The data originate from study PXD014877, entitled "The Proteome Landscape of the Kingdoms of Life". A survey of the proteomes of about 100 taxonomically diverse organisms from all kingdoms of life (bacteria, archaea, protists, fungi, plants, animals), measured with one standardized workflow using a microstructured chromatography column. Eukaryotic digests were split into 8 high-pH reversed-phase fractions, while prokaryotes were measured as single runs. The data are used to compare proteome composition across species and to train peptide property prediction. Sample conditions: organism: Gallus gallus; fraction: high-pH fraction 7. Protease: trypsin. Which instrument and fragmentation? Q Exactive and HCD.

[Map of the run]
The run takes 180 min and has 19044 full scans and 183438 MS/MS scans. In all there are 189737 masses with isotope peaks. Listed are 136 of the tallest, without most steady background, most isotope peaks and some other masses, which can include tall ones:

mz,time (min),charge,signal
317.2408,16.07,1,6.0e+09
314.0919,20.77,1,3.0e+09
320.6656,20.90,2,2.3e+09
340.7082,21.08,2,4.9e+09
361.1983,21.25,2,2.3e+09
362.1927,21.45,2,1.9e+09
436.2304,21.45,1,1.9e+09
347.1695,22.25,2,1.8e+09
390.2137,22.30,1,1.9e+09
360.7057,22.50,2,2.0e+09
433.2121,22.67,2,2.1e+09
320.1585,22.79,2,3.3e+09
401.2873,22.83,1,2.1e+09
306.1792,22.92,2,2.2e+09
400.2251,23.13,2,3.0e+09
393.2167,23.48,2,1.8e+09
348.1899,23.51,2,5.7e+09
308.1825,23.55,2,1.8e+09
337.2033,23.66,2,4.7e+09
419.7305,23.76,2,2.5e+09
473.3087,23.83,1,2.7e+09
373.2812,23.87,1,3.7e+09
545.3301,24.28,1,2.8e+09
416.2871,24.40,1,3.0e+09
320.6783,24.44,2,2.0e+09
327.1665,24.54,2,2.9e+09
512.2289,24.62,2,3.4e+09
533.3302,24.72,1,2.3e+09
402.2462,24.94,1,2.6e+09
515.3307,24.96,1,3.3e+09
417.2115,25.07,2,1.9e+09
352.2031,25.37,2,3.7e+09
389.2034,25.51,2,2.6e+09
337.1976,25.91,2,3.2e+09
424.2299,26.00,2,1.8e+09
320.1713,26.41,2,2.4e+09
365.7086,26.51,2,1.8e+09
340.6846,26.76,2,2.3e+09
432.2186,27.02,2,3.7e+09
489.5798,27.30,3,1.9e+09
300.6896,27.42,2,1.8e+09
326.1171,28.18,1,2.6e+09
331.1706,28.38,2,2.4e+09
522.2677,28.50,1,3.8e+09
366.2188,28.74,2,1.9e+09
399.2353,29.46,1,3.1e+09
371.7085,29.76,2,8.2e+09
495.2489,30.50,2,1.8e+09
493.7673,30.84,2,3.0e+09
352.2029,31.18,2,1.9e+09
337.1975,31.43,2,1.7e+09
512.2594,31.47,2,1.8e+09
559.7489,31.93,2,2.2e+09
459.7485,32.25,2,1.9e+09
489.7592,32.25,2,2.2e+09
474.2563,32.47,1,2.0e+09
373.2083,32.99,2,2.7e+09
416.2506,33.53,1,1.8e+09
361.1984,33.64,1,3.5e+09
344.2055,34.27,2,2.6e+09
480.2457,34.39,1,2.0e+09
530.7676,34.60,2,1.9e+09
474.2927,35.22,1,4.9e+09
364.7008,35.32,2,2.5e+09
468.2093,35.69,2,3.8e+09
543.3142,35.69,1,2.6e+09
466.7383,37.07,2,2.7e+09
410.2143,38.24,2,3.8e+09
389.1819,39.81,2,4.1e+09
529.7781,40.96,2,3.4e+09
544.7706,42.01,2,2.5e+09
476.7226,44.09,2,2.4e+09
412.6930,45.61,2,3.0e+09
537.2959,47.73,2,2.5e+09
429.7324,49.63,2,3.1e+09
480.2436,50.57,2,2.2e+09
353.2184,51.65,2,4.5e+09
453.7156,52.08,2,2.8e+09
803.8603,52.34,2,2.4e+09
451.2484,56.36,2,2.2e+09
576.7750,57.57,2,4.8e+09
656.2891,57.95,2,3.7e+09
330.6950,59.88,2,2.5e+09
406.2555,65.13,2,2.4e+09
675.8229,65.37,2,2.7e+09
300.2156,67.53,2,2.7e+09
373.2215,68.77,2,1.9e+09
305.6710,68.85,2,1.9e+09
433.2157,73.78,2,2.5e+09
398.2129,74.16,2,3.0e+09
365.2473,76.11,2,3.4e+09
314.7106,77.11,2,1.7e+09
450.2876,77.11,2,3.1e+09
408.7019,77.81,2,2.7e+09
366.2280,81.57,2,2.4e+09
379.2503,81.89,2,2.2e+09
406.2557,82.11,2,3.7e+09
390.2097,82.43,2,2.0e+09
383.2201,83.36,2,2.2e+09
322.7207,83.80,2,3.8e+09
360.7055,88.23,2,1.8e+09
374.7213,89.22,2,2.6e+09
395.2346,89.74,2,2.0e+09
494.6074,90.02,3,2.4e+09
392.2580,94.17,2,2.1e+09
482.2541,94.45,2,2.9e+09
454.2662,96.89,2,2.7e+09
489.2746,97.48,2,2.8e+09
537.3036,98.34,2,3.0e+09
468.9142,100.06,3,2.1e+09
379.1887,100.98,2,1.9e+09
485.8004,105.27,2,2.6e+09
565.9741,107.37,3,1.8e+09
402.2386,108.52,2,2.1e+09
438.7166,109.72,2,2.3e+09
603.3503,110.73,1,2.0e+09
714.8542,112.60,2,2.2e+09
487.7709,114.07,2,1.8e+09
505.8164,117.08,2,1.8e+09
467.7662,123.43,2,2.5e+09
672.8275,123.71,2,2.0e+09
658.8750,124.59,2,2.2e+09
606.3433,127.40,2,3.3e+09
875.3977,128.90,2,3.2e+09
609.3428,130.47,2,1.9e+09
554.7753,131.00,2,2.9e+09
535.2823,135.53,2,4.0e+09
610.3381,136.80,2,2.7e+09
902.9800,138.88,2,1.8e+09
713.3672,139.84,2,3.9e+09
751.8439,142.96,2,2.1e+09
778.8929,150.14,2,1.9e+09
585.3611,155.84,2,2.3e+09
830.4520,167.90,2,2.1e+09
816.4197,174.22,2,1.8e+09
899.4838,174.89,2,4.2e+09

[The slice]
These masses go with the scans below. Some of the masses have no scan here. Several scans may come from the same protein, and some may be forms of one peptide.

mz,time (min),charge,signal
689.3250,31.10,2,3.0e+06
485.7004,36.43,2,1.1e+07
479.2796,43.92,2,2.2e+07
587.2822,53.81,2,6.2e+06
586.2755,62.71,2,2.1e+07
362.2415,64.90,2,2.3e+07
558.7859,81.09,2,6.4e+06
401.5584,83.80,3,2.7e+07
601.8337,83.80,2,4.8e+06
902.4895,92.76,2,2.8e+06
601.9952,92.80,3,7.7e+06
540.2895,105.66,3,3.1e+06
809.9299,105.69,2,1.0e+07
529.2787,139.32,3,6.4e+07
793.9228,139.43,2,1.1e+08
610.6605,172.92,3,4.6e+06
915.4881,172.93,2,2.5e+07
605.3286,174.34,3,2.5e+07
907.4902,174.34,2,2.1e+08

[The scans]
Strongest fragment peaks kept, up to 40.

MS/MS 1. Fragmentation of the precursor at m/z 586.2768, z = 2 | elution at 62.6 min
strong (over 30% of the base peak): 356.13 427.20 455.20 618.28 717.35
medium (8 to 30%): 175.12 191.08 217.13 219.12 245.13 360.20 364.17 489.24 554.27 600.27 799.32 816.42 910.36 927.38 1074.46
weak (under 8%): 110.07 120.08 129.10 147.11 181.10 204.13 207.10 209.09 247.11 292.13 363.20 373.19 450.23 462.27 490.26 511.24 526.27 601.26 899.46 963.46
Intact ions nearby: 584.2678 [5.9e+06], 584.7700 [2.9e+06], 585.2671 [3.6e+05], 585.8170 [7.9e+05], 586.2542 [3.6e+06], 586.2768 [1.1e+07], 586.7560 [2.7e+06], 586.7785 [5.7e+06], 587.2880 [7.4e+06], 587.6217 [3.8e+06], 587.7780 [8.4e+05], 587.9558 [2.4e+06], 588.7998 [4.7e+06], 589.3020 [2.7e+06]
Peptide call: (-17.03)-QPM(+15.99)VVEEGQR (prob. 99%)
Fragment ions:
- 175.12: y1
- 360.20: y3
- 489.24: y4
- 618.28: y5
- 717.35: y6
- 816.42: y7
- 963.46: y8
- 209.09: b2
- 356.13: b3
- 455.20: b4
- 600.27: y5-H2O
- 601.26: y5-NH3
- 899.46: y8-CH4SO
- 191.08: b2-H2O
- 292.13: b3-CH4SO
- 181.10: a2
- 427.20: a4
- 219.12: internal M(+15.99)V-CO
- 247.11: internal M(+15.99)V

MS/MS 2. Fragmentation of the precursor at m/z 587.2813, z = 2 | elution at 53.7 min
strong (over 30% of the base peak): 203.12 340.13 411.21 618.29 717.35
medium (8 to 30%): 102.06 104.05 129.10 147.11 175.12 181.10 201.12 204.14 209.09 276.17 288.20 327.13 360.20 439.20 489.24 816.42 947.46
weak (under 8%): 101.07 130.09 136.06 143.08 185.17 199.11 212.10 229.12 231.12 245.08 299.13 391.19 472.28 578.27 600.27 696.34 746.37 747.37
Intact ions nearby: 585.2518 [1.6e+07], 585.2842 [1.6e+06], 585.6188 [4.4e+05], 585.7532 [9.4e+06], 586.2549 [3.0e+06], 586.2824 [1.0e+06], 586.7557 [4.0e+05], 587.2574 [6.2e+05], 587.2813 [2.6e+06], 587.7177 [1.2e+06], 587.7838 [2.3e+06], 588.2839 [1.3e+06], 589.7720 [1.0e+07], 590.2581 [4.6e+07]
Compared with scan 1, the neutral mass is about 2.01 Da heavier. The peaks in common include scan 1's y1, y3, y4, y5, y6 and y7.
Peptide call: Q(+0.98)PMVVEEGQR (prob. 99%)
Fragment ions:
- 175.12: y1
- 360.20: y3
- 489.24: y4
- 618.29: y5
- 717.35: y6
- 816.42: y7
- 947.46: y8
- 600.27: y5-H2O
- 209.09: b2-H2O
- 340.13: b3-H2O
- 439.20: b4-H2O
- 102.06: a1
- 199.11: a2
- 578.27: precursor-H2O²⁺
- 201.12: internal VE-CO
- 203.12: internal MV-CO
- 229.12: internal VE
- 231.12: internal MV
- 101.07: immonium Q
- 104.05: immonium M

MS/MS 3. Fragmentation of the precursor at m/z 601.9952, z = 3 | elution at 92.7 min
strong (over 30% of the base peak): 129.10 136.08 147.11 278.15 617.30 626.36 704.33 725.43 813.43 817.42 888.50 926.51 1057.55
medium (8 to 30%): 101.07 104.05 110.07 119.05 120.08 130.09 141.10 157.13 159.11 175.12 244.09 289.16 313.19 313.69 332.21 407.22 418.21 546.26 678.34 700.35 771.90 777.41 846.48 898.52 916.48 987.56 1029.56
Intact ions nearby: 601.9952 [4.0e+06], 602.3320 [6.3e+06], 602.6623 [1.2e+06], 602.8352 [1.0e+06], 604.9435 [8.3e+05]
Peptide call: K(+57.02)LQAQVYVLSAQEGGR (prob. 40%); else another sequence or form (prob. 60%)
Fragment ions:
- 175.12: y1
- 289.16: y3
- 418.21: y4
- 546.26: y5
- 617.30: y6
- 704.33: y7
- 817.42: y8
- 916.48: y9
- 626.36: b5
- 313.69: b5²⁺
- 725.43: b6
- 888.50: b7
- 987.56: b8
- 141.10: b2-H2O²⁺
- 244.09: internal EGG
- 313.19: internal LQA
- 101.07: immonium Q
- 136.08: immonium Y

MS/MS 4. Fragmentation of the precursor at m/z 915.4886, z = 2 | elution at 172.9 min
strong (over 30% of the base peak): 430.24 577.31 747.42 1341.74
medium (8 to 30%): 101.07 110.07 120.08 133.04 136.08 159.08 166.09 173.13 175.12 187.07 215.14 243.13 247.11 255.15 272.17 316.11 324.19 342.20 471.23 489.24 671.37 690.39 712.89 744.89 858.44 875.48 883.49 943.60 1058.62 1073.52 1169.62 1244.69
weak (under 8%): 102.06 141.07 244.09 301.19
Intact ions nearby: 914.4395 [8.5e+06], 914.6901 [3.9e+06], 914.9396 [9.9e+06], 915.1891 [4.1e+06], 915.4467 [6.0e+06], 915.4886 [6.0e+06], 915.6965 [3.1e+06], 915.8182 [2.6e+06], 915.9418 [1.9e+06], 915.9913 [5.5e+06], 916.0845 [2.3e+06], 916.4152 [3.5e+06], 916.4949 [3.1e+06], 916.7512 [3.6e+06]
Peptide call: ELVM(+15.99)PGEDTSLQLLLR (prob. 90%)
Fragment ions:
- 175.12: y1
- 943.60: y8
- 1058.62: y9
- 1244.69: y11
- 1341.74: y12
- 671.37: y12²⁺
- 744.89: y13²⁺
- 243.13: b2
- 342.20: b3
- 489.24: b4
- 712.89: y13-CH4SO²⁺
- 324.19: b3-H2O
- 471.23: b4-H2O
- 102.06: a1
- 215.14: a2
- 883.49: precursor-CH4SO²⁺
- 159.08: internal GE-CO
- 187.07: internal GE
- 247.11: internal VM(+15.99)
- 101.07: immonium Q

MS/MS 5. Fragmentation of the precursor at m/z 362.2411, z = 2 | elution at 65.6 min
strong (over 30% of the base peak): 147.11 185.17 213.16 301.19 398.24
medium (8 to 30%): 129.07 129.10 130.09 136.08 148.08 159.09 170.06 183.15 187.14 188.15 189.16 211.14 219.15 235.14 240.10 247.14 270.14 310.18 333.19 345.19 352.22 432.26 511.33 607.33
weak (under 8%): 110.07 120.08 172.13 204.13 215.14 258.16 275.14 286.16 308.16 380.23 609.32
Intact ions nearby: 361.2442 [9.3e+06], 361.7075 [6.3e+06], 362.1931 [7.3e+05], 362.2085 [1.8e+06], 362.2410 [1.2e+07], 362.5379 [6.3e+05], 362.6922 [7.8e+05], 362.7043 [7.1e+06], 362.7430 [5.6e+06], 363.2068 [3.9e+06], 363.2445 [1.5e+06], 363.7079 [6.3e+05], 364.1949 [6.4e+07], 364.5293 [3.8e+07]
Peptide call: VLLPPGK (prob. 75%); else VILPPGK (prob. 10%)
Leucine and isoleucine cannot be told apart here.
Fragment ions (top candidate):
- 147.11: y1
- 204.13: y2
- 301.19: y3
- 398.24: y4
- 511.33: y5
- 213.16: b2
- 129.10: y1-H2O
- 130.09: y1-NH3
- 380.23: y4-H2O
- 185.17: a2
- 183.15: internal LP-CO
- 211.14: internal LP

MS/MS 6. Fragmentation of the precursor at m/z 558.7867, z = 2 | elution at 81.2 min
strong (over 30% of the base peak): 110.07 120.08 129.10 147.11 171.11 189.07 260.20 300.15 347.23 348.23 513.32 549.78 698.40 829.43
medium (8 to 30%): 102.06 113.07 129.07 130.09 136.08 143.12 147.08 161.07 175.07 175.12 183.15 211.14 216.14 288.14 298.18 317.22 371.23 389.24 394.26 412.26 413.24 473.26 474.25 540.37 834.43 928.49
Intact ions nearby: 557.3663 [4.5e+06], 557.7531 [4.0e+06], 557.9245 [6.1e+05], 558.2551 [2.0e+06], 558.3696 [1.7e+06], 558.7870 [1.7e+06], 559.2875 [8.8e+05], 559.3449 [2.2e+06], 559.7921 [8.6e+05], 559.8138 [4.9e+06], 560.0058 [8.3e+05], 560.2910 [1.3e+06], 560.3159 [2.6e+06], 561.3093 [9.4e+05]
Peptide call: GMVMGQPGALR (prob. 90%)
Fragment ions:
- 175.12: y1
- 513.32: y5
- 698.40: y7
- 829.43: y8
- 189.07: b2
- 288.14: b3
- 161.07: a2
- 549.78: precursor-H2O²⁺

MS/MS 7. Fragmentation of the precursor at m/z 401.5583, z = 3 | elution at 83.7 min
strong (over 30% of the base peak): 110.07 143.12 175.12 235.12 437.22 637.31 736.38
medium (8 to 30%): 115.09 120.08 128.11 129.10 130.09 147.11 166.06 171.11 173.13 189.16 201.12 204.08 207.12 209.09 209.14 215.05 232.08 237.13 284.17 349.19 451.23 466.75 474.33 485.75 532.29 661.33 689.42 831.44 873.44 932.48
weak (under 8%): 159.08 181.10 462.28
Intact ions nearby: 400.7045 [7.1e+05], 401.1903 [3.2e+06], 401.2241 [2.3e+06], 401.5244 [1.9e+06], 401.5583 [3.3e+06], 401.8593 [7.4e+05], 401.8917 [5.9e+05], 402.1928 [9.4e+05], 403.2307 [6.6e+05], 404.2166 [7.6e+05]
Peptide call: AVVTGLETFHK isolated at M+1 (prob. 99%)
Fragment ions:
- 147.11: y1
- 284.17: y2
- 532.29: y4
- 661.33: y5
- 831.44: y7
- 932.48: y8
- 466.75: y8²⁺
- 171.11: b2
- 129.10: y1-H2O
- 130.09: y1-NH3
- 143.12: a2
- 110.07: immonium H
- 120.08: immonium F

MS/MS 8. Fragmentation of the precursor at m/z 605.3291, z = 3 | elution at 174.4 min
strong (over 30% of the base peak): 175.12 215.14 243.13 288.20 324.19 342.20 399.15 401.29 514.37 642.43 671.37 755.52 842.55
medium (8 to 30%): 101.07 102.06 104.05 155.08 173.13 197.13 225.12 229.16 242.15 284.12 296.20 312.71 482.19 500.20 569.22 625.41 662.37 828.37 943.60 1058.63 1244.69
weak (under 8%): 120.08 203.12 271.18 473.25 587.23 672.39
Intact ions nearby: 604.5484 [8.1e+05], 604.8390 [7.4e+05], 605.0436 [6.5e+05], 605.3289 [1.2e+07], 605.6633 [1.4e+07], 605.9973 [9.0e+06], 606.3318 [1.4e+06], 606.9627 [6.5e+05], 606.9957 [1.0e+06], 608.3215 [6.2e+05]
Relative to scan 4, the neutral mass is about 16.00 Da lighter. Shared peaks include that scan's b2, b3, y1, y8, y9, y11 and y12²⁺.
Peptide call: ELVMPGEDTSLQLLLR (prob. 99%)
Fragment ions:
- 175.12: y1
- 288.20: y2
- 401.29: y3
- 514.37: y4
- 642.43: y5
- 755.52: y6
- 842.55: y7
- 943.60: y8
- 1058.63: y9
- 1244.69: y11
- 671.37: y12²⁺
- 243.13: b2
- 342.20: b3
- 271.18: y2-NH3
- 625.41: y5-NH3
- 662.37: y12-H2O²⁺
- 225.12: b2-H2O
- 324.19: b3-H2O
- 102.06: a1
- 215.14: a2
- 155.08: internal PG
- 242.15: internal LQ
- 284.12: internal PGE
- 399.15: internal PGED
- 500.20: internal PGEDT
- 587.23: internal PGEDTS
- 101.07: immonium Q
- 104.05: immonium M

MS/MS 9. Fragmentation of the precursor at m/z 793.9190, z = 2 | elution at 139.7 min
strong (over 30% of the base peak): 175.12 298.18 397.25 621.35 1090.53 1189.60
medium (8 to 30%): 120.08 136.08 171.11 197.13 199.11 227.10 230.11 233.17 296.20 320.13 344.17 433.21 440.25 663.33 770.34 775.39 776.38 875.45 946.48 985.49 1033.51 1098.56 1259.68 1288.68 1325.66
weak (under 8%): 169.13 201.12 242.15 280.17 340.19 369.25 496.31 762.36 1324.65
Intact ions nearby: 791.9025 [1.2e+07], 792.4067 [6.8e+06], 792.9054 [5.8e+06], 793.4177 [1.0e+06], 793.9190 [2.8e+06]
Peptide call: TPVVVGSALC(+57.02)ALQDR isolated at M+1 (prob. 90%)
Fragment ions:
- 175.12: y1
- 762.36: y6
- 875.45: y7
- 946.48: y8
- 1033.51: y9
- 1090.53: y10
- 1189.60: y11
- 1288.68: y12
- 199.11: b2
- 298.18: b3
- 397.25: b4
- 496.31: b5
- 280.17: b3-H2O
- 171.11: a2
- 369.25: a4
- 169.13: internal PV-CO
- 197.13: internal PV
- 242.15: internal LQ
- 296.20: internal PVV

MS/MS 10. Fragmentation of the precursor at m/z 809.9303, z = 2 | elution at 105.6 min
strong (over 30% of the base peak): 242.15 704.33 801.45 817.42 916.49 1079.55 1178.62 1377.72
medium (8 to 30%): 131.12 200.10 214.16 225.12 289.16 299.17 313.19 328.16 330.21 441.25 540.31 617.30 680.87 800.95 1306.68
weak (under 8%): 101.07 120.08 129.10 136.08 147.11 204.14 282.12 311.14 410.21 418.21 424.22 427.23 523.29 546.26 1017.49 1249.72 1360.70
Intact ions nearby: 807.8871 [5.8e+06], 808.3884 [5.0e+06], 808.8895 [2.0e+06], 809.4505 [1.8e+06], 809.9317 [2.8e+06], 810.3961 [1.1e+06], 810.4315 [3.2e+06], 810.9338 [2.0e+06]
Peptide call: LQAQVYVLSAQEGGR (prob. 99%)
Fragment ions:
- 289.16: y3
- 418.21: y4
- 546.26: y5
- 617.30: y6
- 704.33: y7
- 817.42: y8
- 916.49: y9
- 1079.55: y10
- 1178.62: y11
- 1306.68: y12
- 1377.72: y13
- 242.15: b2
- 313.19: b3
- 441.25: b4
- 540.31: b5
- 1360.70: y13-NH3
- 225.12: b2-NH3
- 424.22: b4-NH3
- 523.29: b5-NH3
- 214.16: a2
- 200.10: internal QA
- 299.17: internal AQV
- 328.16: internal QAQ
- 427.23: internal QAQV
- 101.07: immonium Q
- 136.08: immonium Y

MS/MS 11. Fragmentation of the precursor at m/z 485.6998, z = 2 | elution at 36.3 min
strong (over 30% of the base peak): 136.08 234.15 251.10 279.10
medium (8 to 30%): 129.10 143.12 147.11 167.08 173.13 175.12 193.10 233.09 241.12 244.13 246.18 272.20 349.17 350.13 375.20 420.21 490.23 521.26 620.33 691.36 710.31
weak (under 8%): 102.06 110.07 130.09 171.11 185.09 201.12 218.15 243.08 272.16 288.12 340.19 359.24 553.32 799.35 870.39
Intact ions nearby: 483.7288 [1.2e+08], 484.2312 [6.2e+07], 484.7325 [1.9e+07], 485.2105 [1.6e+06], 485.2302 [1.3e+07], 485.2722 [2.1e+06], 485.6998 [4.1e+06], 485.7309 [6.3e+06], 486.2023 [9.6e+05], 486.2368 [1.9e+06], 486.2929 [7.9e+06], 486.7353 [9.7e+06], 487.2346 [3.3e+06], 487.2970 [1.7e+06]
Peptide call: EMGYDAER (prob. 80%); else another sequence or form (prob. 20%)
Fragment ions:
- 175.12: y1
- 375.20: y3
- 490.23: y4
- 710.31: y6
- 243.08: b2-H2O
- 102.06: a1
- 233.09: a2
- 350.13: internal YDA
- 136.08: immonium Y

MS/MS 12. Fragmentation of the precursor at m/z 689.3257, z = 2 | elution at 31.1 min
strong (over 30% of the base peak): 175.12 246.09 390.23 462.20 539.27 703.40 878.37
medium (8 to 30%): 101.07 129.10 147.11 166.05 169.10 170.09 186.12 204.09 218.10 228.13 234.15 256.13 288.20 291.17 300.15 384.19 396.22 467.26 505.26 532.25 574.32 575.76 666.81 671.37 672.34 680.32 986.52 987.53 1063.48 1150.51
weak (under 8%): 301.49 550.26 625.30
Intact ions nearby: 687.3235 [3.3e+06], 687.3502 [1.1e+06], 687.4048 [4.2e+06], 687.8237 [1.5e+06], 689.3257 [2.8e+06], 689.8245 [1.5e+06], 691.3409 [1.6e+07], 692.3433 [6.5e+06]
Peptide call: GAVSK(+57.02)GDEC(+57.02)ELR (prob. 75%); else another sequence or form (prob. 25%)
Fragment ions:
- 175.12: y1
- 288.20: y2
- 878.37: y7
- 1063.48: y8
- 532.25: y8²⁺
- 1150.51: y9
- 575.76: y9²⁺
- 625.30: y10²⁺
- 228.13: b3
- 672.34: b7
- 101.07: a2
- 680.32: precursor-H2O²⁺

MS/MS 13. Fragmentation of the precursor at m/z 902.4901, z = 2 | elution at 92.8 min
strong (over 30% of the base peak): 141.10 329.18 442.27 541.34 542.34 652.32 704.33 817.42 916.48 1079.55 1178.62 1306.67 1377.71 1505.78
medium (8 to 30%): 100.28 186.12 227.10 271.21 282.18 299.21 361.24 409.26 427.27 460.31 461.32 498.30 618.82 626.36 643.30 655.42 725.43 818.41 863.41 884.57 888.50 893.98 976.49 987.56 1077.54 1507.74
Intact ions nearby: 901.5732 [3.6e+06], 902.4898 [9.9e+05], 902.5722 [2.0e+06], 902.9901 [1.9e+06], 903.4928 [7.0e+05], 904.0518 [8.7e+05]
Against scan 10, this peptide measures about 185.12 Da heavier. Recurring here: scan 10's y7, y8, y9, y10, y11, y12 and y13. Moved by the same mass: that scan's b2 to 427.27 (b3 here), b3 to 498.30 (b4 here), b4 to 626.36 (b5 here), b5 to 725.43 (b6 here).
Peptide call: K(+57.02)LQAQVYVLSAQEGGR (prob. 85%); else another sequence or form (prob. 15%)
Fragment ions:
- 704.33: y7
- 817.42: y8
- 916.48: y9
- 1079.55: y10
- 1178.62: y11
- 1306.67: y12
- 1377.71: y13
- 1505.78: y14
- 299.21: b2
- 427.27: b3
- 498.30: b4
- 626.36: b5
- 725.43: b6
- 888.50: b7
- 987.56: b8
- 282.18: b2-NH3
- 409.26: b3-H2O
- 271.21: a2
- 893.98: precursor-NH3²⁺

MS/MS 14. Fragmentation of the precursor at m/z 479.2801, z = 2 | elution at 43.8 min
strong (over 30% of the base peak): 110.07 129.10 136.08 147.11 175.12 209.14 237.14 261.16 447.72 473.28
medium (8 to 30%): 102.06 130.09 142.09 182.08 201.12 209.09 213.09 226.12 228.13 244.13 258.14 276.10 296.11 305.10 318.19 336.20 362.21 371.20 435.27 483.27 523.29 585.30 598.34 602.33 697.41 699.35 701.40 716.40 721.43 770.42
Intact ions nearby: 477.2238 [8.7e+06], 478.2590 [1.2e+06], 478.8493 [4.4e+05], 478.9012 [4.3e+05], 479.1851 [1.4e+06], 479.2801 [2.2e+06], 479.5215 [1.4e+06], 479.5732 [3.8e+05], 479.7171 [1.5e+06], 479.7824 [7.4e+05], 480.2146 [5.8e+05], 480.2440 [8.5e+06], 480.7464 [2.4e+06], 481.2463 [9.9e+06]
Peptide call: HVVVYVNK (prob. 99%)
Fragment ions:
- 147.11: y1
- 261.16: y2
- 523.29: y4
- 721.43: y6
- 237.14: b2
- 336.20: b3
- 435.27: b4
- 598.34: b5
- 697.41: b6
- 129.10: y1-H2O
- 130.09: y1-NH3
- 244.13: y2-NH3
- 318.19: b3-H2O
- 209.14: a2
- 362.21: internal VVY
- 110.07: immonium H
- 136.08: immonium Y

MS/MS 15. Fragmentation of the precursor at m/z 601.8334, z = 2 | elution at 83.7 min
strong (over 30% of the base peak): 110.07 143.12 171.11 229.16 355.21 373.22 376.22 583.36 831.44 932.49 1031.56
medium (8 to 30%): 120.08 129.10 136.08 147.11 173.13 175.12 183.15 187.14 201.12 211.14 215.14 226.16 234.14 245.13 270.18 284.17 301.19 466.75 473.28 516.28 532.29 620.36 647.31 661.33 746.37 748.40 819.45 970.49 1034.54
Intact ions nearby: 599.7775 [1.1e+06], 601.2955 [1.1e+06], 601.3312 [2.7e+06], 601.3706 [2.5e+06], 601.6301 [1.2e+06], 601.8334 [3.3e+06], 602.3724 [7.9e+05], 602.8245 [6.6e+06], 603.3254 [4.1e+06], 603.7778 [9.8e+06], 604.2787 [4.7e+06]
Peptide call: AVVTGLETFHK isolated at M+1 (prob. 99%)
Fragment ions:
- 147.11: y1
- 284.17: y2
- 532.29: y4
- 661.33: y5
- 831.44: y7
- 932.49: y8
- 466.75: y8²⁺
- 1031.56: y9
- 516.28: y9²⁺
- 171.11: b2
- 270.18: b3
- 129.10: y1-H2O
- 143.12: a2
- 173.13: internal VT-CO
- 201.12: internal VT
- 110.07: immonium H
- 120.08: immonium F

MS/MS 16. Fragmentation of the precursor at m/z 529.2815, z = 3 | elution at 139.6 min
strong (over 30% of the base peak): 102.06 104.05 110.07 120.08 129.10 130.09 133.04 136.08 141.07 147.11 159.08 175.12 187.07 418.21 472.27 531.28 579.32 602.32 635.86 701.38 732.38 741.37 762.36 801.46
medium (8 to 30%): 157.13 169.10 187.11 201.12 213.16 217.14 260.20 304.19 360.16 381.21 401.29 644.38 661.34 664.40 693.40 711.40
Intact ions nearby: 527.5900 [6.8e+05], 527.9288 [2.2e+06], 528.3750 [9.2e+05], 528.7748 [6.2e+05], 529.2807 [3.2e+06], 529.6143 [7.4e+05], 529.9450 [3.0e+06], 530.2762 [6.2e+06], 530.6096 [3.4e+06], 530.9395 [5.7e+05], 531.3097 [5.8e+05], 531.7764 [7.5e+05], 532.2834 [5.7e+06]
Peptide call: TPVVVGSALC(+57.02)ALQDR (prob. 90%)
Fragment ions:
- 175.12: y1
- 418.21: y3
- 531.28: y4
- 602.32: y5
- 762.36: y6
- 711.40: b8
- 693.40: b8-H2O
- 133.04: immonium C(cam)

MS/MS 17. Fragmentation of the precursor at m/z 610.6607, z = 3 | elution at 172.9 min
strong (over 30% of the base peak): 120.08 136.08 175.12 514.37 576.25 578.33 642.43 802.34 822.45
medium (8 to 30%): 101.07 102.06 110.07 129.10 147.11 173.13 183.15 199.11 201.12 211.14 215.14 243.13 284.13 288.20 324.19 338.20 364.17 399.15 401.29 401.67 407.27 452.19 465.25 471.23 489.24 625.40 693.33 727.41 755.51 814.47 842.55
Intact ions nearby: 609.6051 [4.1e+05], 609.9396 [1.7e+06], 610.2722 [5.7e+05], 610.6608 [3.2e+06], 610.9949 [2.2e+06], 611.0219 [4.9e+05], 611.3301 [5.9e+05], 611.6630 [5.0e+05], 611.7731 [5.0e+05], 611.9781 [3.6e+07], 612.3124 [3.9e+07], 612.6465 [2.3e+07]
The same neutral mass as scan 4, in a different charge state and at about the same time. The peaks in common include scan 4's b2, b4 and y1.
Peptide call: ELVM(+15.99)PGEDTSLQLLLR (prob. 99%)
Fragment ions:
- 175.12: y1
- 288.20: y2
- 401.29: y3
- 514.37: y4
- 642.43: y5
- 755.51: y6
- 842.55: y7
- 243.13: b2
- 489.24: b4
- 625.40: y5-NH3
- 324.19: b3-H2O
- 471.23: b4-H2O
- 102.06: a1
- 215.14: a2
- 284.13: internal PGE
- 399.15: internal PGED
- 101.07: immonium Q

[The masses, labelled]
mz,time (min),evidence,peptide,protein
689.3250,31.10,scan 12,GAVSK(+57.02)GDEC(+57.02)ELR (uncertain),"TUFM, if the peptide is right"
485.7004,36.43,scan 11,EMGYDAER (uncertain),"TUFM, if the peptide is right"
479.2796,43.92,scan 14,HVVVYVNK,TUFM
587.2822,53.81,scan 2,Q(+0.98)PMVVEEGQR,TUFM
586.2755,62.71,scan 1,(-17.03)-QPM(+15.99)VVEEGQR,TUFM
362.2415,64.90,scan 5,VLLPPGK (I or L uncertain),TUFM
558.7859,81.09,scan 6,GMVMGQPGALR,TUFM
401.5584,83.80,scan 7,AVVTGLETFHK isolated at M+1,TUFM
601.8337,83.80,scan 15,AVVTGLETFHK isolated at M+1,TUFM
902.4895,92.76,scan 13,K(+57.02)LQAQVYVLSAQEGGR,TUFM
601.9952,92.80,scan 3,K(+57.02)LQAQVYVLSAQEGGR (only a guess),"TUFM, if the peptide is right"
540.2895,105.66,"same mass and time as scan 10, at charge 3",LQAQVYVLSAQEGGR,TUFM
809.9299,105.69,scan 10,LQAQVYVLSAQEGGR,TUFM
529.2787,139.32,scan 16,TPVVVGSALC(+57.02)ALQDR,TUFM
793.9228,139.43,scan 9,TPVVVGSALC(+57.02)ALQDR isolated at M+1,TUFM
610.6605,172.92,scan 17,ELVM(+15.99)PGEDTSLQLLLR,TUFM
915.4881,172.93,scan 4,ELVM(+15.99)PGEDTSLQLLLR,TUFM
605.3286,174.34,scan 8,ELVMPGEDTSLQLLLR,TUFM
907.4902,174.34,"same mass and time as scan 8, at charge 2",ELVMPGEDTSLQLLLR,TUFM

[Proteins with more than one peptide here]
- Scans 1, 2, 4, 5, 6, 7, 8, 9, 10, 13, 14, 15, 16 and 17: 9 peptides of Elongation factor Tu (TUFM, A0A1X9WEL5). These scans cover residues 156-163, 194-208, 282-292, 318-328, 332-347 and 370-402 of its 433 residues. Scans 3, 11 and 12 may belong here too.